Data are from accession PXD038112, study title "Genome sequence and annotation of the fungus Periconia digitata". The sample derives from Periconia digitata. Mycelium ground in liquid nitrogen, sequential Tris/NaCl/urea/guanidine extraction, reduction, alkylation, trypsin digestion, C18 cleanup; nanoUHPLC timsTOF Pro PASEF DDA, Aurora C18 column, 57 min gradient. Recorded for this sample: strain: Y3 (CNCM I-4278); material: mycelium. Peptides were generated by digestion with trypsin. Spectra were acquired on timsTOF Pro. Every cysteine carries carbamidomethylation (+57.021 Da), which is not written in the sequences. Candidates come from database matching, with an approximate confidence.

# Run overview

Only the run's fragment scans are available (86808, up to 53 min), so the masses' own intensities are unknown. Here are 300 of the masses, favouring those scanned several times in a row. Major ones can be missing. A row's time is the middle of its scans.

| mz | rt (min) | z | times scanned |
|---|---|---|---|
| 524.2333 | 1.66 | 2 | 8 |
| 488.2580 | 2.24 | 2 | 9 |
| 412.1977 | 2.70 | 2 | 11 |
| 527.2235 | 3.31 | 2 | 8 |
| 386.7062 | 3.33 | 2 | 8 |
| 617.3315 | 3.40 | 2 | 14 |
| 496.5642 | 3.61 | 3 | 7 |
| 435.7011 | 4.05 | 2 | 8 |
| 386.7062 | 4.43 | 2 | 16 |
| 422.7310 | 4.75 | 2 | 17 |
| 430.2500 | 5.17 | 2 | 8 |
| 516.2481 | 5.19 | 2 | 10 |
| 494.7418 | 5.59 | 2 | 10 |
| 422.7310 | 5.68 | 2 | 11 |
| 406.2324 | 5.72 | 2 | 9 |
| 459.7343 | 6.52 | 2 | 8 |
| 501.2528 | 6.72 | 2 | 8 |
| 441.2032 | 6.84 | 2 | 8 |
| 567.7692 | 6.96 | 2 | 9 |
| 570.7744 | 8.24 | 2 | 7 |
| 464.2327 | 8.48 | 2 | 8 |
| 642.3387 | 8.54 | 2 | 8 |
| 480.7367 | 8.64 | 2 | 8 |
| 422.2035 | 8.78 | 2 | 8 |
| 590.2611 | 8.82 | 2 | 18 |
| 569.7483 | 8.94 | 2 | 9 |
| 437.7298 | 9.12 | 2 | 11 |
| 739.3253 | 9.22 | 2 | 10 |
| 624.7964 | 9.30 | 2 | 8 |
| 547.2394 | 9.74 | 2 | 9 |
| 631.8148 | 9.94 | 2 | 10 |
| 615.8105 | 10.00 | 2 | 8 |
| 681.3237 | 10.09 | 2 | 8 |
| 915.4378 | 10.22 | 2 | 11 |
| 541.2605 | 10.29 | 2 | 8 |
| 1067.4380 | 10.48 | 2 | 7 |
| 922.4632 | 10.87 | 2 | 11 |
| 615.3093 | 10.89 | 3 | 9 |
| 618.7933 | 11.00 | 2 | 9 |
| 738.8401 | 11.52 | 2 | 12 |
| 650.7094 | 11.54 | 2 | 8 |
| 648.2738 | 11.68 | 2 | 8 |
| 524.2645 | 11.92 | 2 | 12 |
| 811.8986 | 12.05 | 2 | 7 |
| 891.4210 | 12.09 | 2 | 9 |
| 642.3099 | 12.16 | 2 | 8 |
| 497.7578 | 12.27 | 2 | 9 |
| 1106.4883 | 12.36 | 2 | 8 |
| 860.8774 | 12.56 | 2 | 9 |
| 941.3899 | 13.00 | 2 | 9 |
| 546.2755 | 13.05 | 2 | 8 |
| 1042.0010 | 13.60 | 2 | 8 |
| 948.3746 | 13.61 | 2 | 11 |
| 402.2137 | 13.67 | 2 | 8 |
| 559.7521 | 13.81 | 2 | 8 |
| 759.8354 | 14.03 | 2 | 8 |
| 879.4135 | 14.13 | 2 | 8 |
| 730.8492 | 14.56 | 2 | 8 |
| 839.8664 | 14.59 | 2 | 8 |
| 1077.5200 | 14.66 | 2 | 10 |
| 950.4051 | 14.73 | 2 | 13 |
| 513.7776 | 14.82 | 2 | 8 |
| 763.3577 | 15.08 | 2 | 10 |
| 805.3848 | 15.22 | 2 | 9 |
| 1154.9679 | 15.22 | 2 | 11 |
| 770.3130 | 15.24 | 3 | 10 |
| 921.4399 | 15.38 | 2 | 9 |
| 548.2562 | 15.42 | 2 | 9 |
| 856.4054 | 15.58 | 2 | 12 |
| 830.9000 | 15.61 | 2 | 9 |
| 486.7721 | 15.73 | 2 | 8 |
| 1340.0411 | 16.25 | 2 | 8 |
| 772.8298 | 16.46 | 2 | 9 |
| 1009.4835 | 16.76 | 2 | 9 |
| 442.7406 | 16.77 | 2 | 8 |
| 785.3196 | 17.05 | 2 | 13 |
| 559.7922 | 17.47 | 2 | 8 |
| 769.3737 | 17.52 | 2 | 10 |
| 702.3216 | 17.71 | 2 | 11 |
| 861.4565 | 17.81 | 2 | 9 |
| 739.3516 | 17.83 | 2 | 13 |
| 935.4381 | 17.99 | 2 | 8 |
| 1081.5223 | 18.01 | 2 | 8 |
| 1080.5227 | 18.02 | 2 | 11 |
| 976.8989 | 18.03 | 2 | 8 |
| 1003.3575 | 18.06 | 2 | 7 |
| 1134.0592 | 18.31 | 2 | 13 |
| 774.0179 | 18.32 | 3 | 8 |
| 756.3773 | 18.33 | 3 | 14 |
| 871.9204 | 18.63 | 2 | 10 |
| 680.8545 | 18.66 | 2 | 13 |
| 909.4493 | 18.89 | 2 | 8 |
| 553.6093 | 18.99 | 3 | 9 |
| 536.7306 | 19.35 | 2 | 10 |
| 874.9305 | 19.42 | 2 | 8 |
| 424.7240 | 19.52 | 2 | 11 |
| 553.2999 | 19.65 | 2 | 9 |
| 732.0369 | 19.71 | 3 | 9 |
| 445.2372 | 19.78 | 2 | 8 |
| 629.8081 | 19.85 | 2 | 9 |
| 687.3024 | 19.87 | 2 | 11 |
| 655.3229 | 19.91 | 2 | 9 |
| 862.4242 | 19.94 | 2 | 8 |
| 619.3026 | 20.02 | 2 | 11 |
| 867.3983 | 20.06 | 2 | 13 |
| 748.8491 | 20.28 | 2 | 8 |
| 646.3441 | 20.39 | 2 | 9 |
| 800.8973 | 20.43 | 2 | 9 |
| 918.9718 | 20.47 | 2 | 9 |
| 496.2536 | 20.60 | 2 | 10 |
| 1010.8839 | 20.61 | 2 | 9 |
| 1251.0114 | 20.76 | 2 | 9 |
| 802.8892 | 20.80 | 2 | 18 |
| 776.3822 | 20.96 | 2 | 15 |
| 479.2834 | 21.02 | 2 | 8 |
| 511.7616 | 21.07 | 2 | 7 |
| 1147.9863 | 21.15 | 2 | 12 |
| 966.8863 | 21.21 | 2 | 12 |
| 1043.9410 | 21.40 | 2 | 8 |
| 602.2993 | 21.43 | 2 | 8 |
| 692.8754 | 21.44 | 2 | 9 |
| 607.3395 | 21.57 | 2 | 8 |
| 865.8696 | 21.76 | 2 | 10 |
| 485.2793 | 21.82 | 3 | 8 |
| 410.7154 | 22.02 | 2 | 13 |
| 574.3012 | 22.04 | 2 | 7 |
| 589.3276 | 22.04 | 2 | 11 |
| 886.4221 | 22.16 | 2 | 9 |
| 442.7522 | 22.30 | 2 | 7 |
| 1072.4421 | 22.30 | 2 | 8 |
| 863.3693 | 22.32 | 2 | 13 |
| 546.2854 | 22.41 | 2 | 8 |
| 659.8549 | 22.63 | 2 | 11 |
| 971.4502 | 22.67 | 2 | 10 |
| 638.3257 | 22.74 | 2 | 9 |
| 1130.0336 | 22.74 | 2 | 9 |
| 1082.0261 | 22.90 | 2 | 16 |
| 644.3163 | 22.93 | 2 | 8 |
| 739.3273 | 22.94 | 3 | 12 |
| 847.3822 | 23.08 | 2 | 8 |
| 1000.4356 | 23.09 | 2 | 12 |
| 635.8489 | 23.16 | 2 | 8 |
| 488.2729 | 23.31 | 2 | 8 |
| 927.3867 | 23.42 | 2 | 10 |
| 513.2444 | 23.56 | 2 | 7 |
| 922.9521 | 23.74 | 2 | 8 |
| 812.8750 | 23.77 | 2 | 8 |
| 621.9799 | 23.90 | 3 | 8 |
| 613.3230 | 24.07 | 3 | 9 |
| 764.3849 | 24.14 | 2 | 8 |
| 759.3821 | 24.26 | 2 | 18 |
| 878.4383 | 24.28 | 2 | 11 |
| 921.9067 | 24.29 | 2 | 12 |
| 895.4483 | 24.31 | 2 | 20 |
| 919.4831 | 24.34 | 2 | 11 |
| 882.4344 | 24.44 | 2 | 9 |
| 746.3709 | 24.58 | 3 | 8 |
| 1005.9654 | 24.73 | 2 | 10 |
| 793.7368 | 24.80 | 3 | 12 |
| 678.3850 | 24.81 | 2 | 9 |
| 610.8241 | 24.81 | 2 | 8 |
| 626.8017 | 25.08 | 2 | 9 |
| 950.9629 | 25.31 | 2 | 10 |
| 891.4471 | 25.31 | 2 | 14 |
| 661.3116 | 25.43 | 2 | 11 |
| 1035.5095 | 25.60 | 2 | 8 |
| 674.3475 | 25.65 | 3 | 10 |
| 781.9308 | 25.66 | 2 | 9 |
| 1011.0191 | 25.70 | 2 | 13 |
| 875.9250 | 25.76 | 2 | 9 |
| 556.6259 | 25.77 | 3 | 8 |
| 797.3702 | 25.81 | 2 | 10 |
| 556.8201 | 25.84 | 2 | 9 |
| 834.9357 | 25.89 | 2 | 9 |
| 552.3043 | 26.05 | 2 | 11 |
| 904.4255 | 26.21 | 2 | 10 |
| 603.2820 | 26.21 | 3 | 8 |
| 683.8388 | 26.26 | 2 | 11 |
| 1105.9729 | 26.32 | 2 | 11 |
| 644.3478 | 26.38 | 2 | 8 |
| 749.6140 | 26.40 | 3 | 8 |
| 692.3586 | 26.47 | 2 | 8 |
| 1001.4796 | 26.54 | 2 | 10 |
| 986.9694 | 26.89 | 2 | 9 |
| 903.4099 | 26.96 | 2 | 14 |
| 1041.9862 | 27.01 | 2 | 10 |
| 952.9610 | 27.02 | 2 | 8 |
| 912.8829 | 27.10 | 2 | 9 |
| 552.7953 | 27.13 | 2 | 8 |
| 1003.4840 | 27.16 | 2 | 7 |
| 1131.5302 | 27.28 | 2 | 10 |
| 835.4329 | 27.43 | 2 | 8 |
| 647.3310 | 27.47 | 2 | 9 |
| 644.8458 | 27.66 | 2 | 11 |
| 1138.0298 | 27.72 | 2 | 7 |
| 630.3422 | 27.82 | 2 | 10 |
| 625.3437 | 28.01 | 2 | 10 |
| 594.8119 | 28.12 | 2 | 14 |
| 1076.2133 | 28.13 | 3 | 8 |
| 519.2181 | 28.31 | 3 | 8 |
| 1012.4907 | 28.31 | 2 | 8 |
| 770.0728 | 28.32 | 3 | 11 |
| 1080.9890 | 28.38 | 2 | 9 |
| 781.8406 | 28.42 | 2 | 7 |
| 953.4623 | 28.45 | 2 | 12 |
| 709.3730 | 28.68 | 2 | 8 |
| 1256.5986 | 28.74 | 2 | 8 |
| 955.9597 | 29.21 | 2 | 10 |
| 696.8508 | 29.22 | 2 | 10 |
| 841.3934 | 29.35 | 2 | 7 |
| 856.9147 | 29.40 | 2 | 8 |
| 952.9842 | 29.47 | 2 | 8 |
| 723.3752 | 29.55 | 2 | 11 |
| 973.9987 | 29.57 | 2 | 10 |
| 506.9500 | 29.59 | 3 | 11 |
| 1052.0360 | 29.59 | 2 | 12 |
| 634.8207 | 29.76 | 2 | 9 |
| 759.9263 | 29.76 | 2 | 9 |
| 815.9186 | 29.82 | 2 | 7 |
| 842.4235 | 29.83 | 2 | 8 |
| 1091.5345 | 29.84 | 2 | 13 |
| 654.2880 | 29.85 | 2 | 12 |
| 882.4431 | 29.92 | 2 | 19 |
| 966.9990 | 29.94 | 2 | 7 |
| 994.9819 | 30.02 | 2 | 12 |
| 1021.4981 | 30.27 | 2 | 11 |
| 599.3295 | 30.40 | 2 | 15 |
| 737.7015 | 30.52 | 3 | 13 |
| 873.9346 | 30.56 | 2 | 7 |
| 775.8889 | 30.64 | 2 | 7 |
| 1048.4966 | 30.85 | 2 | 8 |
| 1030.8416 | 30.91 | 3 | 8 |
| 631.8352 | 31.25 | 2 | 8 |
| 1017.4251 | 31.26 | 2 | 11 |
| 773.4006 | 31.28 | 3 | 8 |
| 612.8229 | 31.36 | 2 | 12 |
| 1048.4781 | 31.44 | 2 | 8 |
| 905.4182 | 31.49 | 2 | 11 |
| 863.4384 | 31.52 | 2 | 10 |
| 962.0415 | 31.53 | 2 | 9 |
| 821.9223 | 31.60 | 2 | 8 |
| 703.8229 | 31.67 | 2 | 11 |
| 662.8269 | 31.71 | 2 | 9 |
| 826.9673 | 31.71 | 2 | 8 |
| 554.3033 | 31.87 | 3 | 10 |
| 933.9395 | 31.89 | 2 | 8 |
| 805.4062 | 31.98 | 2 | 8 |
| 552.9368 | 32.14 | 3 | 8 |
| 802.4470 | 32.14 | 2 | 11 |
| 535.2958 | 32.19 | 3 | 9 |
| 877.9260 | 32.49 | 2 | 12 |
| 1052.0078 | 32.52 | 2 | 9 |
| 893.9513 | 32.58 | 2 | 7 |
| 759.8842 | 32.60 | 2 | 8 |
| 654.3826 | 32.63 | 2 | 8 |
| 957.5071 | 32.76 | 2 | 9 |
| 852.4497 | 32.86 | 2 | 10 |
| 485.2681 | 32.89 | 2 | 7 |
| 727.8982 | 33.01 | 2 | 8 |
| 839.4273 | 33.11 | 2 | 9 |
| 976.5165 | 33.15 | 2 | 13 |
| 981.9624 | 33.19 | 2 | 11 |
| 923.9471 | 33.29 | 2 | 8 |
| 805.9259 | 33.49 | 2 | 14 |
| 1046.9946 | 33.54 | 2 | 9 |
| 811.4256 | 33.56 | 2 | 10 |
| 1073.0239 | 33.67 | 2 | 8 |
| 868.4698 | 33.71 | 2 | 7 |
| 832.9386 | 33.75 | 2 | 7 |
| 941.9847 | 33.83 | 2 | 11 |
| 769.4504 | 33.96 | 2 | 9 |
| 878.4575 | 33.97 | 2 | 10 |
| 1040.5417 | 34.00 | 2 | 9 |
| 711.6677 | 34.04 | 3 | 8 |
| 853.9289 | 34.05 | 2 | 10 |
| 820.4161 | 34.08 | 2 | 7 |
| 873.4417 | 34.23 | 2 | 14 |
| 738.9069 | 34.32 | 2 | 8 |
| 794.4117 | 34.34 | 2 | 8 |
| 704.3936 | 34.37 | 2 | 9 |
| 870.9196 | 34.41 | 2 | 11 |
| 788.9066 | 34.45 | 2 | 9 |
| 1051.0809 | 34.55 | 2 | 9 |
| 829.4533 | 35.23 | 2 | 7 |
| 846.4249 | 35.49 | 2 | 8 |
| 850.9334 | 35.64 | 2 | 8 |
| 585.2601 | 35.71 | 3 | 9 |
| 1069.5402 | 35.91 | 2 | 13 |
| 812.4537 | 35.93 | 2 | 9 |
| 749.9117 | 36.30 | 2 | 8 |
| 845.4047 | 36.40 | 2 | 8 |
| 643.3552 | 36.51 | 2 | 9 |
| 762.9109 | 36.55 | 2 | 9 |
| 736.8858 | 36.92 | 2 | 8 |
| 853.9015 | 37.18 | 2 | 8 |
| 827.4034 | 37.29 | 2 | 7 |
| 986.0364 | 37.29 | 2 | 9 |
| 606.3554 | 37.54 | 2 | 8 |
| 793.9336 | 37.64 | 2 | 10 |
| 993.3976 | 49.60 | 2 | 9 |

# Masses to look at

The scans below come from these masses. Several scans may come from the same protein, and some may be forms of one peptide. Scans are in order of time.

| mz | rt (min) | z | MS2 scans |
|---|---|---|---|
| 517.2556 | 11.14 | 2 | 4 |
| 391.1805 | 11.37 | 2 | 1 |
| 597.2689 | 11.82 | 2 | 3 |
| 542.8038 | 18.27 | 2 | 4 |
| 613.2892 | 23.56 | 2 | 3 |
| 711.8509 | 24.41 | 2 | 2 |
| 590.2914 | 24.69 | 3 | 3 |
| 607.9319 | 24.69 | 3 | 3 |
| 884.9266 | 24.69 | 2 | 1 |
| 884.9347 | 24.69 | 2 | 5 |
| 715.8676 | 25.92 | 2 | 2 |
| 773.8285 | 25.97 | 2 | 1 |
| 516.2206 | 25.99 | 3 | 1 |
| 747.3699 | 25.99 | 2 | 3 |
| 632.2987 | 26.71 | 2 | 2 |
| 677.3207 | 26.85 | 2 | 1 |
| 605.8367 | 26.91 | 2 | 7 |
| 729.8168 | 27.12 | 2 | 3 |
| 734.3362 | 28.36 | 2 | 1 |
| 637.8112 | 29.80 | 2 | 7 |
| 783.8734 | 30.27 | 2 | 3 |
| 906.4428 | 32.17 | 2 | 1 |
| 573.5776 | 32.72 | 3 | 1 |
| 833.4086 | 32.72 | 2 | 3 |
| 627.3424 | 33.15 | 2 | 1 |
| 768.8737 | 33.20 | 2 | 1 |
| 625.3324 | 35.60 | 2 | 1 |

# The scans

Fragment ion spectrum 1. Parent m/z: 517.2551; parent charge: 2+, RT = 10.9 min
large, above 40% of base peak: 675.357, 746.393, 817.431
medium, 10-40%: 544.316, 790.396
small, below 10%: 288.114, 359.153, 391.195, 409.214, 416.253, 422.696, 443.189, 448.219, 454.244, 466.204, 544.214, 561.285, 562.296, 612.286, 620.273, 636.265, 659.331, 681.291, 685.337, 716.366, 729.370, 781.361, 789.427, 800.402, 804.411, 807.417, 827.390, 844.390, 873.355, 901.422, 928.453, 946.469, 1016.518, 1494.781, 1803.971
Fragment assignments: 416.253 -> y3+ +QIR, 544.316 -> y4+ +Q, 675.357 -> y5+ +M, 746.393 -> y6+ +A, 817.431 -> y7+ +A, 409.214 -> y7++, 946.469 -> y8+ +E, 288.114 -> b3+ +SEA, 359.153 -> b4+ +A, 729.370 -> y6-NH3+, 800.402 -> y7-NH3+, 928.453 -> y8-H2O+
Top candidate: SEAAMQQIR, probability 0.99
From: Cell division control protein 48 (PDIGIT_LOCUS14113, A0A9W4XYZ5)

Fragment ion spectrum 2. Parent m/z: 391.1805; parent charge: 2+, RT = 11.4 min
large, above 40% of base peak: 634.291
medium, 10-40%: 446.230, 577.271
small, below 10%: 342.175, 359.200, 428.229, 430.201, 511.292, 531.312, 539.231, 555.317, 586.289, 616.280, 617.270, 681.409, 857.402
Fragment assignments: 359.200 -> y3+ +PSR, 446.230 -> y4+ +S, 577.271 -> y5+ +M, 634.291 -> y6+ +G, 342.175 -> y3-NH3+, 428.229 -> y4-H2O+, 616.280 -> y6-H2O+, 617.270 -> y6-NH3+
Top candidate: FGMSPSR, probability 0.99
From: Cell division control protein 48 (PDIGIT_LOCUS14113, A0A9W4XYZ5)

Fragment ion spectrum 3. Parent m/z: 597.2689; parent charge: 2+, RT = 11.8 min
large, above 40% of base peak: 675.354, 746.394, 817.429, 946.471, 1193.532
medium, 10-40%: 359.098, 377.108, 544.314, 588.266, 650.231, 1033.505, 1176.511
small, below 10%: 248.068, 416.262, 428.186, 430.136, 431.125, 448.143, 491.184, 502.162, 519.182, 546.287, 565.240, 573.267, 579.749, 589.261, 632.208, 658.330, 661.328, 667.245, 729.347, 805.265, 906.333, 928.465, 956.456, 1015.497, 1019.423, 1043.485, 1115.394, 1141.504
Compared with scan 1, this peptide measures about 160.03 Da heavier. The peaks in common include scan 1's y3+, y4+, y5+, y6+, y7+ and y8+. Moved by the same mass: scan 1's b3+ to 448.143 (b4+ here), b4+ to 519.182 (b5+ here).
Fragment assignments: 416.262 -> y3+ +QIR, 544.314 -> y4+ +Q, 675.354 -> y5+ +M, 746.394 -> y6+ +A, 817.429 -> y7+ +A, 946.471 -> y8+ +E, 1033.505 -> y9+ +S, 248.068 -> b2+ +CS, 377.108 -> b3+ +E, 448.143 -> b4+ +A, 519.182 -> b5+ +A, 650.231 -> b6+ +M, 906.333 -> b8+ +QQ, 1019.423 -> b9+ +I, 658.330 -> y5-NH3+, 928.465 -> y8-H2O+, 1015.497 -> y9-H2O+, 359.098 -> b3-H2O+, 430.136 -> b4-H2O+, 632.208 -> b6-H2O+, 588.266 -> precursor-H2O++, 1193.532 -> precursor+
Top candidate: CSEAAMQQIR, probability 0.99
From: Cell division control protein 48 (PDIGIT_LOCUS14113, A0A9W4XYZ5)

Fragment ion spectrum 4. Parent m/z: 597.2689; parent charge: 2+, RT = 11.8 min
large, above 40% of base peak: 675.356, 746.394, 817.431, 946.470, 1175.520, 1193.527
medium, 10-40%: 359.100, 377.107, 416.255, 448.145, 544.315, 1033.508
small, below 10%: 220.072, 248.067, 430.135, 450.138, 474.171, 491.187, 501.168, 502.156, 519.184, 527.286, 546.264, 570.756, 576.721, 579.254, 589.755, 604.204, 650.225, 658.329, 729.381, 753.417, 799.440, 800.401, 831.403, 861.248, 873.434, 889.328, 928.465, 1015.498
The same precursor as scan 3 and at about the same time. Shared peaks include that scan's b6+, y3+, y4+, y5+, y6+, y7+, y8+ and y9+.
Fragment assignments: 416.255 -> y3+ +QIR, 544.315 -> y4+ +Q, 675.356 -> y5+ +M, 746.394 -> y6+ +A, 817.431 -> y7+ +A, 946.470 -> y8+ +E, 1033.508 -> y9+ +S, 248.067 -> b2+ +CS, 377.107 -> b3+ +E, 448.145 -> b4+ +A, 519.184 -> b5+ +A, 650.225 -> b6+ +M, 527.286 -> y4-NH3+, 658.329 -> y5-NH3+, 800.401 -> y7-NH3+, 928.465 -> y8-H2O+, 1015.498 -> y9-H2O+, 359.100 -> b3-H2O+, 430.135 -> b4-H2O+, 501.168 -> b5-H2O+, 889.328 -> b8-NH3+, 220.072 -> a2+, 491.187 -> a5+, 1193.527 -> precursor+
Top candidate: CSEAAMQQIR, probability 0.99
From: Cell division control protein 48 (PDIGIT_LOCUS14113, A0A9W4XYZ5)

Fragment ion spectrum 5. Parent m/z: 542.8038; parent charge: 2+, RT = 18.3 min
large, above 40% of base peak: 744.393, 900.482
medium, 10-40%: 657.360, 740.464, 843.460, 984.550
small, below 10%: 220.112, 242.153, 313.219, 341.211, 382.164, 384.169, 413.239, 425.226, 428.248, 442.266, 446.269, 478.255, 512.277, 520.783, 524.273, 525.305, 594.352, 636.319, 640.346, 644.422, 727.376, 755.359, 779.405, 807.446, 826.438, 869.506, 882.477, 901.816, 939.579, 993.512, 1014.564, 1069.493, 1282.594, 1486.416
Fragment assignments: 446.269 -> y4+, 657.360 -> y6+ +NP, 744.393 -> y7+ +S, 843.460 -> y8+ +V, 900.482 -> y9+ +G, 341.211 -> b4+, 428.248 -> b5+ +S, 525.305 -> y5-H2O+, 826.438 -> y8-NH3+, 882.477 -> y9-H2O+, 524.273 -> b6-H2O+, 779.405 -> b9-H2O+, 313.219 -> a4+
Top candidate: ALGVSNPSALR, probability 0.99
From: Cell division control protein 48 (PDIGIT_LOCUS14113, A0A9W4XYZ5)

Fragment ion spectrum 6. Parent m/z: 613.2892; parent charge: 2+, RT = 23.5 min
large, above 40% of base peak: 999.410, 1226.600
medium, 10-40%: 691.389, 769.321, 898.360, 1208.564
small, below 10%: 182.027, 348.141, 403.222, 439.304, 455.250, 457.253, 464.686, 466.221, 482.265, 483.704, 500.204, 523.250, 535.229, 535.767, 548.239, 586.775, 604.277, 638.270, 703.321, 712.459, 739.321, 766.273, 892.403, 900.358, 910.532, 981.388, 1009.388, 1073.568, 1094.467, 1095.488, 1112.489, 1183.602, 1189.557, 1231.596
Fragment assignments: 466.221 -> y4+, 523.250 -> y5+ +G, 638.270 -> y6+ +D, 769.321 -> y7+ +M, 898.360 -> y8+ +E, 999.410 -> y9+ +T, 500.204 -> y9++, 1112.489 -> y10+ +L, 703.321 -> b6+, 981.388 -> y9-H2O+, 1094.467 -> y10-H2O+, 1095.488 -> y10-NH3+, 548.239 -> y10-NH3++, 604.277 -> precursor-H2O++
Top candidate: LLTEMDGMTSK, probability 0.99
From: Cell division control protein 48 (PDIGIT_LOCUS14113, A0A9W4XYZ5)

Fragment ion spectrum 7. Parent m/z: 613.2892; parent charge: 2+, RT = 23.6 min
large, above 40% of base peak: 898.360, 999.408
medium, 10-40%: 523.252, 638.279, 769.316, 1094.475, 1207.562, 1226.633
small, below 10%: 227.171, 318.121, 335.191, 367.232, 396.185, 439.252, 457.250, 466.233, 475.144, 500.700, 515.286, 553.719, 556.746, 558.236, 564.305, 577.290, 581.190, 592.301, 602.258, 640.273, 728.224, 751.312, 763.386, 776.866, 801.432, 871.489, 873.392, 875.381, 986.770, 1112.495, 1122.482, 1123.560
Same precursor as scan 6 and at about the same time. The peaks in common include scan 6's y4+, y5+, y6+, y7+, y8+, y9+ and y10+.
Fragment assignments: 335.191 -> y3+ +TSK, 466.233 -> y4+ +M, 523.252 -> y5+ +G, 638.279 -> y6+ +D, 769.316 -> y7+ +M, 898.360 -> y8+ +E, 999.408 -> y9+ +T, 1112.495 -> y10+ +L, 556.746 -> y10++, 227.171 -> b2+ +LL, 751.312 -> y7-H2O+, 1094.475 -> y10-H2O+, 439.252 -> b4-H2O+, 873.392 -> b8-H2O+
Top candidate: LLTEMDGMTSK, probability 0.99
From: Cell division control protein 48 (PDIGIT_LOCUS14113, A0A9W4XYZ5)

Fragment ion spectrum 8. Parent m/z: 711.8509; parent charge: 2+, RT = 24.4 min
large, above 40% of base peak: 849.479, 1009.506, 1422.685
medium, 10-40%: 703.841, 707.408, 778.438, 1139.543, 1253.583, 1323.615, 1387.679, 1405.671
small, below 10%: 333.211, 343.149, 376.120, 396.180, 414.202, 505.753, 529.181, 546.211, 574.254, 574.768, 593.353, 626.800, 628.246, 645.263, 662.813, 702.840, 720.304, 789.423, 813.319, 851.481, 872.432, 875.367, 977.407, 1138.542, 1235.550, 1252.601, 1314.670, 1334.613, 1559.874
Fragment assignments: 333.211 -> y3+ +SVK, 593.353 -> y5+ +FI, 707.408 -> y6+ +N, 778.438 -> y7+ +A, 849.479 -> y8+ +A, 1009.506 -> y9+ +C, 1138.542 -> y10+ +E, 1252.601 -> y11+ +N, 626.800 -> y11++, 1323.615 -> y12+ +A, 414.202 -> b4+, 645.263 -> b6+ +CA, 977.407 -> b9+ +ANF, 1235.550 -> y11-NH3+, 396.180 -> b4-H2O+, 628.246 -> b6-NH3+, 813.319 -> b8-NH3+, 702.840 -> precursor-H2O++
Top candidate: VANECAANFISVK, probability 0.99
From: Cell division control protein 48 (PDIGIT_LOCUS14113, A0A9W4XYZ5)

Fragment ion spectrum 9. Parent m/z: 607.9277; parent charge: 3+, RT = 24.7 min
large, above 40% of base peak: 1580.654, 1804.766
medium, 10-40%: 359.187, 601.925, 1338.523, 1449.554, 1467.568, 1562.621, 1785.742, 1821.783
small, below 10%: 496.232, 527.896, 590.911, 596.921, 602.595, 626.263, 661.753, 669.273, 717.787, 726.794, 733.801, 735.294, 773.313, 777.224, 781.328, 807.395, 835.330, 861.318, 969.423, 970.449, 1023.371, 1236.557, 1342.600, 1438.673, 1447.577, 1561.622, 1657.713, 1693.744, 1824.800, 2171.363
Fragment assignments: 359.187 -> y3+ +PDK, 1023.371 -> y8+, 669.273 -> y11++ +SVQ, 733.801 -> y12++ +E, 1449.554 -> y12-NH3+, 1561.622 -> y13-H2O+, 1562.621 -> y13-NH3+, 781.328 -> y13-H2O++, 601.925 -> precursor-H2O+++, 1821.783 -> precursor+
Top candidate: ELIESVQYPVDHPDK with an iron(III) ion in place of three protons (+52.911 Da); the site is not settled, probability 0.40
From: Cell division control protein 48 (PDIGIT_LOCUS14113, A0A9W4XYZ5), if the peptide is right

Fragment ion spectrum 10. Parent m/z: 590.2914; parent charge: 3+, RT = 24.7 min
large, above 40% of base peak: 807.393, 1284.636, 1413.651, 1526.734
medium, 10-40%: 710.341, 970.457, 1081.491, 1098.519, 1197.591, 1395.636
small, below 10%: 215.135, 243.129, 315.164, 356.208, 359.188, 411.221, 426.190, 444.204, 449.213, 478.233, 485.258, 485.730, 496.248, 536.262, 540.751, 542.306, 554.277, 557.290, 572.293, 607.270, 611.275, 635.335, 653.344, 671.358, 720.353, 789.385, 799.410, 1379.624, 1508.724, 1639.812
Fragment assignments: 359.188 -> y3+ +PDK, 496.248 -> y4+ +H, 611.275 -> y5+ +D, 710.341 -> y6+ +V, 807.393 -> y7+ +P, 970.457 -> y8+ +Y, 485.730 -> y8++, 1098.519 -> y9+ +Q, 1197.591 -> y10+ +V, 1413.651 -> y12+ +ES, 1526.734 -> y13+ +I, 1639.812 -> y14+ +L, 243.129 -> b2+ +EL, 485.258 -> b4+ +IE, 572.293 -> b5+ +S, 671.358 -> b6+ +V, 799.410 -> b7+ +Q, 478.233 -> y4-H2O+, 789.385 -> y7-H2O+, 1081.491 -> y9-NH3+, 540.751 -> y9-H2O++, 1395.636 -> y12-H2O+, 1508.724 -> y13-H2O+, 554.277 -> b5-H2O+, 653.344 -> b6-H2O+, 215.135 -> a2+, 315.164 -> int. SVQ, 444.204 -> int. ESVQ, 449.213 -> int. PVDH
Top candidate: ELIESVQYPVDHPDK, probability 0.99
From: Cell division control protein 48 (PDIGIT_LOCUS14113, A0A9W4XYZ5)

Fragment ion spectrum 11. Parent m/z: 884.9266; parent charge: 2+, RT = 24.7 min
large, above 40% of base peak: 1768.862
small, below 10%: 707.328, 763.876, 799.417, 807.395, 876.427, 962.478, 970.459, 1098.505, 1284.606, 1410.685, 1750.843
The same neutral mass as scan 10, at another charge and at about the same time. Recurring here: that scan's b7+, y7+, y8+ and y9+.
Fragment assignments: 807.395 -> y7+, 970.459 -> y8+ +Y, 1098.505 -> y9+ +Q, 1284.606 -> y11+ +SV, 707.328 -> y12++ +E, 763.876 -> y13++ +I, 799.417 -> b7+, 962.478 -> b8+ +Y, 1410.685 -> b12+, 876.427 -> precursor-NH3++, 1768.862 -> precursor+
Top candidate: ELIESVQYPVDHPDK, probability 0.99
From: Cell division control protein 48 (PDIGIT_LOCUS14113, A0A9W4XYZ5)

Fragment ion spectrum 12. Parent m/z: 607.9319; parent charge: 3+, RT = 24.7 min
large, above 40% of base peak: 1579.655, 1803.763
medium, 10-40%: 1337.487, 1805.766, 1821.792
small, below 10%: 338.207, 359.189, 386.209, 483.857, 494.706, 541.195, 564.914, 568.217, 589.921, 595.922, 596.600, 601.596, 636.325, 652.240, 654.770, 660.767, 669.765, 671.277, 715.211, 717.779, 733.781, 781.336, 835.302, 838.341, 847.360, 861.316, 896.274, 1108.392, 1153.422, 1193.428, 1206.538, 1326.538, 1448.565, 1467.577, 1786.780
Fragment assignments: 359.189 -> y3+ +PDK, 1579.655 -> y13+, 564.914 -> y14+++ +L, 1326.538 -> b11+, 838.341 -> b14++ +HPD, 1448.565 -> y12-H2O+, 338.207 -> b3-H2O+
Top candidate: ELIESVQYPVDHPDK + an iron(III) ion in place of three protons (+52.911 Da) (site open), probability 0.30
From: Cell division control protein 48 (PDIGIT_LOCUS14113, A0A9W4XYZ5), if the peptide is right

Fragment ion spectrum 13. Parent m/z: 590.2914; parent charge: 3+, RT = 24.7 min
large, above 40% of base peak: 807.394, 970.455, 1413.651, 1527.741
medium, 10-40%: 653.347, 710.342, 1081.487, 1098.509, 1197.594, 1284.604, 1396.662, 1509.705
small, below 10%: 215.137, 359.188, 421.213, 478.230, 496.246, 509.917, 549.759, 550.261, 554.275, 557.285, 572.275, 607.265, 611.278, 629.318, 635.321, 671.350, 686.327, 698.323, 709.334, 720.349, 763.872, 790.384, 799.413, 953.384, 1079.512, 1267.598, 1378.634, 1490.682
The same precursor as scan 10 and at about the same time. Recurring here: that scan's y4+, y5+, y6+, y7+, y8+, y9+, y10+ and y12+.
Fragment assignments: 359.188 -> y3+ +PDK, 496.246 -> y4+ +H, 611.278 -> y5+ +D, 710.342 -> y6+ +V, 807.394 -> y7+ +P, 970.455 -> y8+ +Y, 1098.509 -> y9+ +Q, 549.759 -> y9++, 1197.594 -> y10+ +V, 1284.604 -> y11+ +S, 1413.651 -> y12+ +E, 763.872 -> y13++ +I, 671.350 -> b6+, 799.413 -> b7+ +Q, 478.230 -> y4-H2O+, 1081.487 -> y9-NH3+, 1267.598 -> y11-NH3+, 698.323 -> y12-H2O++, 1509.705 -> y13-NH3+, 554.275 -> b5-H2O+, 653.347 -> b6-H2O+, 215.137 -> a2+
Top candidate: ELIESVQYPVDHPDK, probability 0.99
From: Cell division control protein 48 (PDIGIT_LOCUS14113, A0A9W4XYZ5)

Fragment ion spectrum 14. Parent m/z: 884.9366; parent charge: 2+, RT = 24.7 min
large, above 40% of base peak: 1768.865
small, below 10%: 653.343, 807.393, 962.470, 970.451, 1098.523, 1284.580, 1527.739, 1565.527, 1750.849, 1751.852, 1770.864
The same neutral mass as scan 10, in a different charge state and at about the same time. Shared peaks include that scan's y7+, y8+ and y9+.
Fragment assignments: 807.393 -> y7+, 970.451 -> y8+ +Y, 1098.523 -> y9+ +Q, 962.470 -> b8+, 653.343 -> b6-H2O+, 1768.865 -> precursor+
Top candidate: ELIESVQYPVDHPDK, probability 0.60
From: Cell division control protein 48 (PDIGIT_LOCUS14113, A0A9W4XYZ5), if the peptide is right

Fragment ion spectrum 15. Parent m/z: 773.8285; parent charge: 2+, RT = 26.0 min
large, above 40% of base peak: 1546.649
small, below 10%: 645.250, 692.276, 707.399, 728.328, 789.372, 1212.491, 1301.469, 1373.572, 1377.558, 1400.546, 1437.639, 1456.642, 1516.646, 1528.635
Fragment assignments: 707.399 -> y6+, 1301.469 -> b12+, 1400.546 -> b13+ +V, 1546.649 -> precursor+
Top candidate: AVANECAANFISVK, carrying an iron(III) ion in place of three protons (+52.911 Da) at an undetermined site, probability 0.40
From: Cell division control protein 48 (PDIGIT_LOCUS14113, A0A9W4XYZ5), if the peptide is right

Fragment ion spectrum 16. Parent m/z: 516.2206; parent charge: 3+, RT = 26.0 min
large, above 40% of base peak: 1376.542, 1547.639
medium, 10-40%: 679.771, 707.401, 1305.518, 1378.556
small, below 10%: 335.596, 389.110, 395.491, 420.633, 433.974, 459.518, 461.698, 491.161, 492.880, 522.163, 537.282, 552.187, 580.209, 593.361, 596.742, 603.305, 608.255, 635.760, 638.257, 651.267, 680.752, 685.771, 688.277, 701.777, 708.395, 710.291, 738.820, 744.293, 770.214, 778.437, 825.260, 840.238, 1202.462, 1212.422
Fragment assignments: 593.361 -> y5+, 707.401 -> y6+ +N, 778.437 -> y7+ +A, 1305.518 -> y11+, 1376.542 -> y12+ +A, 459.518 -> y12+++, 840.238 -> b8+, 679.771 -> y12-H2O++
Top candidate: AVANECAANFISVK and an iron(III) ion in place of three protons (+52.911 Da), position not fixed by the fragments, probability 0.40
From: Cell division control protein 48 (PDIGIT_LOCUS14113, A0A9W4XYZ5), if the peptide is right

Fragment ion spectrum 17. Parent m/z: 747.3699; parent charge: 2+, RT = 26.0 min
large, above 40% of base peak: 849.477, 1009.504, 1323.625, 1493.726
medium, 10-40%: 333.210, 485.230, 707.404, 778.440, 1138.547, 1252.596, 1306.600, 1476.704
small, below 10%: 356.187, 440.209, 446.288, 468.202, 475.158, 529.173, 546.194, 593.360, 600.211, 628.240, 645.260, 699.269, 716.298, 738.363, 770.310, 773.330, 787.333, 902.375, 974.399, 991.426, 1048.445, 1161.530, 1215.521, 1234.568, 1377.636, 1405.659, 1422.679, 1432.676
Against scan 8, this peptide measures about 71.04 Da heavier. Recurring here: scan 8's y5+, y6+, y7+, y8+, y9+, y10+, y11+ and y12+. Moved by the same mass: scan 8's b4+ to 485.230 (b5+ here), b6+ to 716.298 (b7+ here), b9+ to 1048.445 (b10+ here).
Fragment assignments: 333.210 -> y3+ +SVK, 593.360 -> y5+ +FI, 707.404 -> y6+ +N, 778.440 -> y7+ +A, 849.477 -> y8+ +A, 1009.504 -> y9+ +C, 1138.547 -> y10+ +E, 1252.596 -> y11+ +N, 1323.625 -> y12+ +A, 356.187 -> b4+, 485.230 -> b5+ +E, 645.260 -> b6+ +C, 716.298 -> b7+ +A, 787.333 -> b8+ +A, 1048.445 -> b10+ +NF, 1161.530 -> b11+ +I, 1234.568 -> y11-H2O+, 1306.600 -> y12-NH3+, 1405.659 -> y13-NH3+, 468.202 -> b5-NH3+, 628.240 -> b6-NH3+, 699.269 -> b7-NH3+, 770.310 -> b8-NH3+, 738.363 -> precursor-H2O++, 1493.726 -> precursor+, 475.158 -> int. ANEC
Top candidate: AVANECAANFISVK, probability 0.99
From: Cell division control protein 48 (PDIGIT_LOCUS14113, A0A9W4XYZ5)

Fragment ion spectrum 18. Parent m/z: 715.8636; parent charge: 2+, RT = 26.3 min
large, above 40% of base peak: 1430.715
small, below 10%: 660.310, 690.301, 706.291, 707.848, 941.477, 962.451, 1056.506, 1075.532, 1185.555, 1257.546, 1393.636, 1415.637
Fragment assignments: 1056.506 -> b9+, 1185.555 -> b10+ +E, 941.477 -> y9-H2O+
Top candidate: RWEDIGGLEEVK, probability 0.60
From: Cell division control protein 48 (PDIGIT_LOCUS14113, A0A9W4XYZ5), if the peptide is right

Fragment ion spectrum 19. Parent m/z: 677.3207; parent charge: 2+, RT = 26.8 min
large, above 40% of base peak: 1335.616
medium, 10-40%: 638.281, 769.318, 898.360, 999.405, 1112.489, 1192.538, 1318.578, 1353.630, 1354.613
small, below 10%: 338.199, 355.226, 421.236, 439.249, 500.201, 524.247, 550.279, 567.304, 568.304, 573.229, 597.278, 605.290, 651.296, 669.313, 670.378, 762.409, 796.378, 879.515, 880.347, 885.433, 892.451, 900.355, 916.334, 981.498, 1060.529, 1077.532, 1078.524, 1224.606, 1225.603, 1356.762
Relative to scan 6, the neutral mass is about 128.06 Da heavier. Shared peaks include that scan's y6+, y7+, y8+, y9+, y9++ and y10+.
Fragment assignments: 638.281 -> y6+, 769.318 -> y7+ +M, 898.360 -> y8+ +E, 999.405 -> y9+ +T, 500.201 -> y9++, 1112.489 -> y10+ +L, 880.347 -> y8-H2O+, 439.249 -> b4-NH3+, 567.304 -> b5-H2O+, 1353.630 -> precursor+
Top candidate: QLLTEMDGMTSK, probability 0.99
From: Cell division control protein 48 (PDIGIT_LOCUS14113, A0A9W4XYZ5)

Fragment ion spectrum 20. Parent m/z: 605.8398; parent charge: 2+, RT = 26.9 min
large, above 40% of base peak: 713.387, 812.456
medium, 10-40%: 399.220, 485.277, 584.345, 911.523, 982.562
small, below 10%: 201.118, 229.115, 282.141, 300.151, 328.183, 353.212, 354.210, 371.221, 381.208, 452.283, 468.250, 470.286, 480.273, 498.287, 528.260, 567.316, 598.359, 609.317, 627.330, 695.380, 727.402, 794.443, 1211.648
Fragment assignments: 485.277 -> y4+, 584.345 -> y5+ +V, 713.387 -> y6+ +E, 812.456 -> y7+ +V, 911.523 -> y8+ +V, 982.562 -> y9+ +A, 229.115 -> b2+ +EV, 300.151 -> b3+ +A, 399.220 -> b4+ +V, 498.287 -> b5+ +V, 627.330 -> b6+ +E, 468.250 -> y4-NH3+, 567.316 -> y5-NH3+, 695.380 -> y6-H2O+, 794.443 -> y7-H2O+, 282.141 -> b3-H2O+, 381.208 -> b4-H2O+, 480.273 -> b5-H2O+, 609.317 -> b6-H2O+, 201.118 -> a2+, 328.183 -> int. VVE
Top candidate: EVAVVEVPNVR, probability 0.99
From: Cell division control protein 48 (PDIGIT_LOCUS14113, A0A9W4XYZ5)

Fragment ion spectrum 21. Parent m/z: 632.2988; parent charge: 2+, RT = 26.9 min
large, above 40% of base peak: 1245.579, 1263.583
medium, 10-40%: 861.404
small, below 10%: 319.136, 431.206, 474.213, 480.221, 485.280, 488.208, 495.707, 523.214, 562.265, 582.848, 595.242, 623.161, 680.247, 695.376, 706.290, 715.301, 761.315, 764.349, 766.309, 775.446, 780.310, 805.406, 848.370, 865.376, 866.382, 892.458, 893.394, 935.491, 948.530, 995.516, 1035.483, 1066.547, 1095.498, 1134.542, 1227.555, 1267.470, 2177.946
Fragment assignments: 485.280 -> y4+, 766.309 -> y6+ +E[Cation:Fe]V, 865.376 -> y7+ +V, 1035.483 -> y9+ +AV, 1134.542 -> y10+ +V, 680.247 -> b6+, 474.213 -> y8-NH3++, 761.315 -> b7-H2O+
Top candidate: EVAVVEVPNVR, carrying an iron(III) ion in place of three protons (+52.911 Da) at an undetermined site, probability 0.40
From: Cell division control protein 48 (PDIGIT_LOCUS14113, A0A9W4XYZ5), if the peptide is right

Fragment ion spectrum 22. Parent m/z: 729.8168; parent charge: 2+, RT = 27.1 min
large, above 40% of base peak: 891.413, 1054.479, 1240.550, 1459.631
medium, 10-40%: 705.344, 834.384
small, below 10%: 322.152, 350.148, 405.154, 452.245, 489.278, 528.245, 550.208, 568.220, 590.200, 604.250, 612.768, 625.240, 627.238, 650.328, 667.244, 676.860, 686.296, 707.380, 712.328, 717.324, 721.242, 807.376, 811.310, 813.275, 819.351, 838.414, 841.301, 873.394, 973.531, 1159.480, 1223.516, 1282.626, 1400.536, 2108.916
Fragment assignments: 489.278 -> y4+, 705.344 -> y6+ +SE, 834.384 -> y7+ +E, 891.413 -> y8+ +G, 1240.550 -> y10+ +W[Oxidation]F, 686.296 -> y11++ +M, 568.220 -> b4+, 625.240 -> b5+ +G, 841.301 -> b7+ +ES, 873.394 -> y8-H2O+, 1223.516 -> y10-NH3+, 550.208 -> b4-H2O+, 322.152 -> int. W[Oxidation]F-CO, 350.148 -> int. W[Oxidation]F
Top candidate: SMW[Oxidation]FGESESNIR, probability 0.85
From: Cell division control protein 48 (PDIGIT_LOCUS14113, A0A9W4XYZ5)

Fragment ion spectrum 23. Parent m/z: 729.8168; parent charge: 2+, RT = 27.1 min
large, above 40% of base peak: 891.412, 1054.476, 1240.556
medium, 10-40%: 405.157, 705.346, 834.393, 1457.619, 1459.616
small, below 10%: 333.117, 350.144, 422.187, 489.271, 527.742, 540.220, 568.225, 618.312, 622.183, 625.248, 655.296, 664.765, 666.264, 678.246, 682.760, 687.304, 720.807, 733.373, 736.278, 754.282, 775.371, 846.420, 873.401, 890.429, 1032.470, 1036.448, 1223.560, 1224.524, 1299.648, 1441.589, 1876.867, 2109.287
The same precursor as scan 22 and at about the same time. The peaks in common include scan 22's b4+, b5+, y4+, y6+, y7+, y8+ and y10+.
Fragment assignments: 489.271 -> y4+, 618.312 -> y5+ +E, 705.346 -> y6+ +S, 834.393 -> y7+ +E, 891.412 -> y8+ +G, 1240.556 -> y10+ +W[Oxidation]F, 568.225 -> b4+, 625.248 -> b5+ +G, 754.282 -> b6+ +E, 873.401 -> y8-H2O+, 736.278 -> b6-H2O+, 720.807 -> precursor-H2O++
Top candidate: SMW[Oxidation]FGESESNIR, probability 0.75 / SM[Oxidation]WFGESESNIR, probability 0.15
From: Cell division control protein 48 (PDIGIT_LOCUS14113, A0A9W4XYZ5)

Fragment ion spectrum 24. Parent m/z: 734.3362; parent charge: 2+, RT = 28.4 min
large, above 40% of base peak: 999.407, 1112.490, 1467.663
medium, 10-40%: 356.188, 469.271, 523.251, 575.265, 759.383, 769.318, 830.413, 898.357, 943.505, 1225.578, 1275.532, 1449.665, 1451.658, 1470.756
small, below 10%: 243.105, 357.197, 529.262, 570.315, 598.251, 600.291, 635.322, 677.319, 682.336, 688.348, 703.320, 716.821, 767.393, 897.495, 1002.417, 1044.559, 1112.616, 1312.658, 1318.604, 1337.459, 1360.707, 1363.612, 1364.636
Relative to scan 19, the neutral mass is about 114.03 Da heavier. Recurring here: that scan's y7+, y8+, y9+ and y10+.
Fragment assignments: 523.251 -> y5+, 769.318 -> y7+ +MD, 898.357 -> y8+ +E, 999.407 -> y9+ +T, 1112.490 -> y10+ +L, 1225.578 -> y11+ +L, 677.319 -> y12++ +Q, 243.105 -> b2+ +NQ, 356.188 -> b3+ +L, 469.271 -> b4+ +L, 570.315 -> b5+ +T, 830.413 -> b7+ +EM, 682.336 -> b6-NH3+, 1467.663 -> precursor+
Top candidate: NQLLTEMDGMTSK, probability 0.99
From: Cell division control protein 48 (PDIGIT_LOCUS14113, A0A9W4XYZ5)

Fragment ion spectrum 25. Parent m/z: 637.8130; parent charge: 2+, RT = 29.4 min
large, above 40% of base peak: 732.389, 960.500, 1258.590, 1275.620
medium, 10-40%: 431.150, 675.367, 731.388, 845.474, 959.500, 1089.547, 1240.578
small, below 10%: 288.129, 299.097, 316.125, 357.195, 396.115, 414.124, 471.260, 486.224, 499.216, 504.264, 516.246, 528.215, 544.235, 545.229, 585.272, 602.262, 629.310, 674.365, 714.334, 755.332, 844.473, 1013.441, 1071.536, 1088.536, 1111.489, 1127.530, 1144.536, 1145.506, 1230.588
Fragment assignments: 504.264 -> y4+, 674.365 -> y6+ +GL, 731.388 -> y7+ +G, 844.473 -> y8+ +I, 959.500 -> y9+ +D, 1088.536 -> y10+ +E, 316.125 -> b2+ +WE, 431.150 -> b3+ +D, 544.235 -> b4+ +I, 357.195 -> y7-H2O++, 288.129 -> a2+, 629.310 -> precursor-NH3++
Top candidate: WEDIGGLEEVK, probability 0.99
From: Cell division control protein 48 (PDIGIT_LOCUS14113, A0A9W4XYZ5)

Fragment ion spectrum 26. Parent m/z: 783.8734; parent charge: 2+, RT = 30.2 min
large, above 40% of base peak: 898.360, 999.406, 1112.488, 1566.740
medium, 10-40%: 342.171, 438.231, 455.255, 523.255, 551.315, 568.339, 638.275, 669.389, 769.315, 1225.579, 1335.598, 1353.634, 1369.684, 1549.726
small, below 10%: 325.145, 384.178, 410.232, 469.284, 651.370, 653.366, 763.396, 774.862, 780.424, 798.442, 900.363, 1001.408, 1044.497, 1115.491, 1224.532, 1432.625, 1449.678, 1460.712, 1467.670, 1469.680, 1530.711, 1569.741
Relative to scan 24, this peptide measures about 99.07 Da heavier. The peaks in common include scan 24's y5+, y7+, y8+, y9+, y10+ and y11+. Shifted by that mass: that scan's b2+ to 342.171 (b3+ here), b3+ to 455.255 (b4+ here), b4+ to 568.339 (b5+ here), b5+ to 669.389 (b6+ here).
Fragment assignments: 523.255 -> y5+, 638.275 -> y6+ +D, 769.315 -> y7+ +M, 898.360 -> y8+ +E, 999.406 -> y9+ +T, 1112.488 -> y10+ +L, 1225.579 -> y11+ +L, 1353.634 -> y12+ +Q, 1467.670 -> y13+ +N, 342.171 -> b3+ +VNQ, 455.255 -> b4+ +L, 568.339 -> b5+ +L, 669.389 -> b6+ +T, 798.442 -> b7+ +E, 1044.497 -> b9+ +MD, 1335.598 -> y12-H2O+, 1449.678 -> y13-H2O+, 325.145 -> b3-NH3+, 438.231 -> b4-NH3+, 551.315 -> b5-NH3+, 651.370 -> b6-H2O+, 780.424 -> b7-H2O+, 774.862 -> precursor-H2O++, 1566.740 -> precursor+
Top candidate: VNQLLTEMDGMTSK, probability 0.99
From: Cell division control protein 48 (PDIGIT_LOCUS14113, A0A9W4XYZ5)

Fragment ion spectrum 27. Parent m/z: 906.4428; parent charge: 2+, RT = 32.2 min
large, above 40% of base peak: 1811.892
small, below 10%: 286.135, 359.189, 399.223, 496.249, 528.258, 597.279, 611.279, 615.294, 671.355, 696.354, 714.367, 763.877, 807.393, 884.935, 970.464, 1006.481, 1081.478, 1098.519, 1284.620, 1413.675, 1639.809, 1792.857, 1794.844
Relative to scan 10, the neutral mass is about 43.02 Da heavier. Shared peaks include that scan's y3+, y4+, y5+, y7+, y8+, y9+, y12+ and y14+. Shifted by that mass: that scan's b6+ to 714.367.
Fragment assignments: 359.189 -> y3+ +PDK, 496.249 -> y4+ +H, 611.279 -> y5+ +D, 807.393 -> y7+ +PV, 970.464 -> y8+ +Y, 1098.519 -> y9+ +Q, 1284.620 -> y11+ +SV, 1413.675 -> y12+ +E, 763.877 -> y13++ +I, 1639.809 -> y14+ +L, 286.135 -> b2+ +[Carbamyl]-EL, 399.223 -> b3+ +I, 528.258 -> b4+ +E, 615.294 -> b5+ +S, 714.367 -> b6+ +V, 1081.478 -> y9-NH3+, 597.279 -> b5-H2O+, 696.354 -> b6-H2O+
Top candidate: [Carbamyl]-ELIESVQYPVDHPDK, probability 0.90
From: Cell division control protein 48 (PDIGIT_LOCUS14113, A0A9W4XYZ5)

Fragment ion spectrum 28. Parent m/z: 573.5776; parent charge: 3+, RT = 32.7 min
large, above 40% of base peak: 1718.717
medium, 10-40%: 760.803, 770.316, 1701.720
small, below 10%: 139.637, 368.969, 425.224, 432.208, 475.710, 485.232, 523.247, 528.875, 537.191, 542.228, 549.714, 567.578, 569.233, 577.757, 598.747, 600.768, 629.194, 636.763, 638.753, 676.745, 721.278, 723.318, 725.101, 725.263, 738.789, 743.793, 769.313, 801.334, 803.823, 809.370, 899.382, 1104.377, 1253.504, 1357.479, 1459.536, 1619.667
Fragment assignments: 523.247 -> y5+, 769.313 -> y7+ +MD, 760.803 -> y13++, 1619.667 -> y14+ +V, 1253.504 -> b11+, 801.334 -> y14-H2O++, 567.578 -> precursor-H2O+++
Top candidate: VVNQLLTEMDGMTSK plus an iron(III) ion in place of three protons (+52.911 Da), site not determined, probability 0.40
From: Cell division control protein 48 (PDIGIT_LOCUS14113, A0A9W4XYZ5), if the peptide is right

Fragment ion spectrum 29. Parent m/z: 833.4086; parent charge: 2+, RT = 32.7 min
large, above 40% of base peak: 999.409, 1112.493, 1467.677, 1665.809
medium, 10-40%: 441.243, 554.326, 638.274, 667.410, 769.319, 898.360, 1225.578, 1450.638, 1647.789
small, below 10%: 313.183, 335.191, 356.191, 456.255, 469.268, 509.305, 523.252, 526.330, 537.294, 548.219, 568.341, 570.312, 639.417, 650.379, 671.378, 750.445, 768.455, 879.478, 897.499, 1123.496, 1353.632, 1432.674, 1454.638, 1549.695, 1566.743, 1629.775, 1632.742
Relative to scan 26, the neutral mass is about 99.07 Da heavier. Recurring here: scan 26's y6+, y7+, y8+, y9+, y10+, y11+, y12+ and y13+. Moved by the same mass: that scan's b3+ to 441.243 (b4+ here), b4+ to 554.326 (b5+ here), b5+ to 667.410 (b6+ here), b6+ to 768.455 (b7+ here), b7+ to 897.499 (b8+ here).
Fragment assignments: 335.191 -> y3+ +TSK, 523.252 -> y5+ +GM, 638.274 -> y6+ +D, 769.319 -> y7+ +M, 898.360 -> y8+ +E, 999.409 -> y9+ +T, 1112.493 -> y10+ +L, 1225.578 -> y11+ +L, 1353.632 -> y12+ +Q, 1467.677 -> y13+ +N, 1566.743 -> y14+ +V, 313.183 -> b3+ +VVN, 441.243 -> b4+ +Q, 554.326 -> b5+ +L, 667.410 -> b6+ +L, 768.455 -> b7+ +T, 897.499 -> b8+ +E, 1432.674 -> b13+, 1450.638 -> y13-NH3+, 650.379 -> b6-NH3+, 750.445 -> b7-H2O+, 526.330 -> a5+, 639.417 -> a6+, 1665.809 -> precursor+, 356.191 -> int. NQL
Top candidate: VVNQLLTEMDGMTSK, probability 0.99
From: Cell division control protein 48 (PDIGIT_LOCUS14113, A0A9W4XYZ5)

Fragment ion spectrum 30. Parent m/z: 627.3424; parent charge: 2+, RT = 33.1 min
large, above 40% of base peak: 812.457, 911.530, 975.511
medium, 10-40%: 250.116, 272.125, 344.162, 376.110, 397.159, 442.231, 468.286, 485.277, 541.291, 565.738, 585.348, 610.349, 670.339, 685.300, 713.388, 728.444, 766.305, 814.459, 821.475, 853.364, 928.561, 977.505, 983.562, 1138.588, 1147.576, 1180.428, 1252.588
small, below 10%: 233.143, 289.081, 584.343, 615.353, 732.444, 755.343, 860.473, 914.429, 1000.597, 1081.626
Relative to scan 20, the neutral mass is about 43.01 Da heavier. Recurring here: that scan's y4+, y5+, y6+, y7+ and y8+. Moved by the same mass: scan 20's b2+ to 272.125, b4+ to 442.231, b5+ to 541.291, b6+ to 670.339.
Fragment assignments: 485.277 -> y4+, 584.343 -> y5+ +V, 713.388 -> y6+ +E, 812.457 -> y7+ +V, 911.530 -> y8+ +V, 1081.626 -> y10+ +VA, 272.125 -> b2+ +[Carbamyl]-EV, 442.231 -> b4+ +AV, 541.291 -> b5+ +V, 670.339 -> b6+ +E
Top candidate: [Carbamyl]-EVAVVEVPNVR, probability 0.90
From: Cell division control protein 48 (PDIGIT_LOCUS14113, A0A9W4XYZ5)

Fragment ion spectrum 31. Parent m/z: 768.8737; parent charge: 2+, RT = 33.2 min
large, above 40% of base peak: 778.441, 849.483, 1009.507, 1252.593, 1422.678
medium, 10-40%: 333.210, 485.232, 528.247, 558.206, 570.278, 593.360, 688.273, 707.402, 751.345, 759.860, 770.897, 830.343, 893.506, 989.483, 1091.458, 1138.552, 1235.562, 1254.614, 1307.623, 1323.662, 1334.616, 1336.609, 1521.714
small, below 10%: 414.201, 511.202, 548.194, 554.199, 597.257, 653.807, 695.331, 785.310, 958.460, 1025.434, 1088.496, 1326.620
Relative to scan 17, this peptide measures about 43.01 Da heavier. Recurring here: scan 17's y3+, y5+, y6+, y7+, y8+, y9+, y10+ and y11+. Shifted by that mass: that scan's b5+ to 528.247, b6+ to 688.273, b8+ to 830.343, b10+ to 1091.458.
Fragment assignments: 333.210 -> y3+ +SVK, 593.360 -> y5+ +FI, 707.402 -> y6+ +N, 778.441 -> y7+ +A, 849.483 -> y8+ +A, 1009.507 -> y9+ +C, 1138.552 -> y10+ +E, 1252.593 -> y11+ +N, 1323.662 -> y12+ +A, 1422.678 -> y13+ +V, 528.247 -> b5+, 688.273 -> b6+ +C, 830.343 -> b8+ +AA, 1091.458 -> b10+ +NF, 1235.562 -> y11-NH3+, 653.807 -> y12-NH3++, 759.860 -> precursor-H2O++
Top candidate: [Carbamyl]-AVANECAANFISVK, probability 0.85
From: Cell division control protein 48 (PDIGIT_LOCUS14113, A0A9W4XYZ5)

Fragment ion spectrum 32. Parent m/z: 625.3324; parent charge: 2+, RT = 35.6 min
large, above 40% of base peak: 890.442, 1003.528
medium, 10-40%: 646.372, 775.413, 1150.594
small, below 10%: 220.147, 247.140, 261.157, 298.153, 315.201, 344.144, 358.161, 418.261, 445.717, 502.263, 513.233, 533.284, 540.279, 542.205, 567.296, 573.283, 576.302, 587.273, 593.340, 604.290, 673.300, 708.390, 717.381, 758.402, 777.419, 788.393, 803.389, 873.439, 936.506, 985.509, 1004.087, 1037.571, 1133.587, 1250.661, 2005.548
Fragment assignments: 418.261 -> y4+, 533.284 -> y5+ +D, 646.372 -> y6+ +L, 775.413 -> y7+ +E, 890.442 -> y8+ +D, 445.717 -> y8++, 1003.528 -> y9+ +L, 502.263 -> y9++, 1150.594 -> y10+ +F, 247.140 -> b2+ +VF, 604.290 -> b5+ +LDE, 717.381 -> b6+ +L, 758.402 -> y7-NH3+, 985.509 -> y9-H2O+, 1133.587 -> y10-NH3+, 567.296 -> y10-NH3++, 576.302 -> a5+, 261.157 -> int. FL
Top candidate: VFLDELDSIAK, probability 0.99
From: Cell division control protein 48 (PDIGIT_LOCUS14113, A0A9W4XYZ5)

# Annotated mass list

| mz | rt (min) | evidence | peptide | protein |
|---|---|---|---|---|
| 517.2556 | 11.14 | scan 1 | SEAAMQQIR | Cell division control protein 48 (A0A9W4XYZ5) |
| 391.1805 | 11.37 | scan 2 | FGMSPSR | Cell division control protein 48 (A0A9W4XYZ5) |
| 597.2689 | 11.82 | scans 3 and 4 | CSEAAMQQIR | Cell division control protein 48 (A0A9W4XYZ5) |
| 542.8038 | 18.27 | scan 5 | ALGVSNPSALR | Cell division control protein 48 (A0A9W4XYZ5) |
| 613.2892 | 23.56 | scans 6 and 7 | LLTEMDGMTSK | Cell division control protein 48 (A0A9W4XYZ5) |
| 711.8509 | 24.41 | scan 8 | VANECAANFISVK | Cell division control protein 48 (A0A9W4XYZ5) |
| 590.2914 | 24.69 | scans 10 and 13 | ELIESVQYPVDHPDK | Cell division control protein 48 (A0A9W4XYZ5) |
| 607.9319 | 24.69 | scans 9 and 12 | ELIESVQYPVDHPDK plus an iron(III) ion in place of three protons (+52.911 Da), site not determined (only a guess) | Cell division control protein 48 (A0A9W4XYZ5), if the peptide is right |
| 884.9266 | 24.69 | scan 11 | ELIESVQYPVDHPDK | Cell division control protein 48 (A0A9W4XYZ5) |
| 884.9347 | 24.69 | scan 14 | ELIESVQYPVDHPDK (uncertain) | Cell division control protein 48 (A0A9W4XYZ5), if the peptide is right |
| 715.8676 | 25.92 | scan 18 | RWEDIGGLEEVK (uncertain) | Cell division control protein 48 (A0A9W4XYZ5), if the peptide is right |
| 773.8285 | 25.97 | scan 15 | AVANECAANFISVK, carrying an iron(III) ion in place of three protons (+52.911 Da) at an undetermined site (only a guess) | Cell division control protein 48 (A0A9W4XYZ5), if the peptide is right |
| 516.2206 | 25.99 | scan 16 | AVANECAANFISVK with an iron(III) ion in place of three protons (+52.911 Da); the site is not settled (only a guess) | Cell division control protein 48 (A0A9W4XYZ5), if the peptide is right |
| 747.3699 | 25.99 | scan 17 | AVANECAANFISVK | Cell division control protein 48 (A0A9W4XYZ5) |
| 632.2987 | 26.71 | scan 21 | EVAVVEVPNVR + an iron(III) ion in place of three protons (+52.911 Da) (site open) (only a guess) | Cell division control protein 48 (A0A9W4XYZ5), if the peptide is right |
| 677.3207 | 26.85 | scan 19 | QLLTEMDGMTSK | Cell division control protein 48 (A0A9W4XYZ5) |
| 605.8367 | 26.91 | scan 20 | EVAVVEVPNVR | Cell division control protein 48 (A0A9W4XYZ5) |
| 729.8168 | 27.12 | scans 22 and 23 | SMW[Oxidation]FGESESNIR | Cell division control protein 48 (A0A9W4XYZ5) |
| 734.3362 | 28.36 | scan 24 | NQLLTEMDGMTSK | Cell division control protein 48 (A0A9W4XYZ5) |
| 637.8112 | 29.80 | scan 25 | WEDIGGLEEVK | Cell division control protein 48 (A0A9W4XYZ5) |
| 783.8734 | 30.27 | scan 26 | VNQLLTEMDGMTSK | Cell division control protein 48 (A0A9W4XYZ5) |
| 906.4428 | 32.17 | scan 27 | [Carbamyl]-ELIESVQYPVDHPDK | Cell division control protein 48 (A0A9W4XYZ5) |
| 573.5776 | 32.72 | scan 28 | VVNQLLTEMDGMTSK, carrying an iron(III) ion in place of three protons (+52.911 Da) at an undetermined site (only a guess) | Cell division control protein 48 (A0A9W4XYZ5), if the peptide is right |
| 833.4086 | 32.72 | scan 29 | VVNQLLTEMDGMTSK | Cell division control protein 48 (A0A9W4XYZ5) |
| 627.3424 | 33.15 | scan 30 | [Carbamyl]-EVAVVEVPNVR | Cell division control protein 48 (A0A9W4XYZ5) |
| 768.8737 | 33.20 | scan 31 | [Carbamyl]-AVANECAANFISVK | Cell division control protein 48 (A0A9W4XYZ5) |
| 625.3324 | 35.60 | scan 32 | VFLDELDSIAK | Cell division control protein 48 (A0A9W4XYZ5) |

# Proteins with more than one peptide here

- Scans 1, 2, 3, 4, 5, 6, 7, 8, 10, 11, 13, 17, 19, 20, 22, 23, 24, 25, 26, 27, 29, 30, 31 and 32: 16 peptides of Cell division control protein 48 (PDIGIT_LOCUS14113, A0A9W4XYZ5). These scans cover residues 432-441, 472-504, 506-520, 524-530, 548-561, 567-578, 592-602 and 618-632 of its 819 residues. Scans 9, 12, 14, 15, 16, 18, 21 and 28 may belong here too.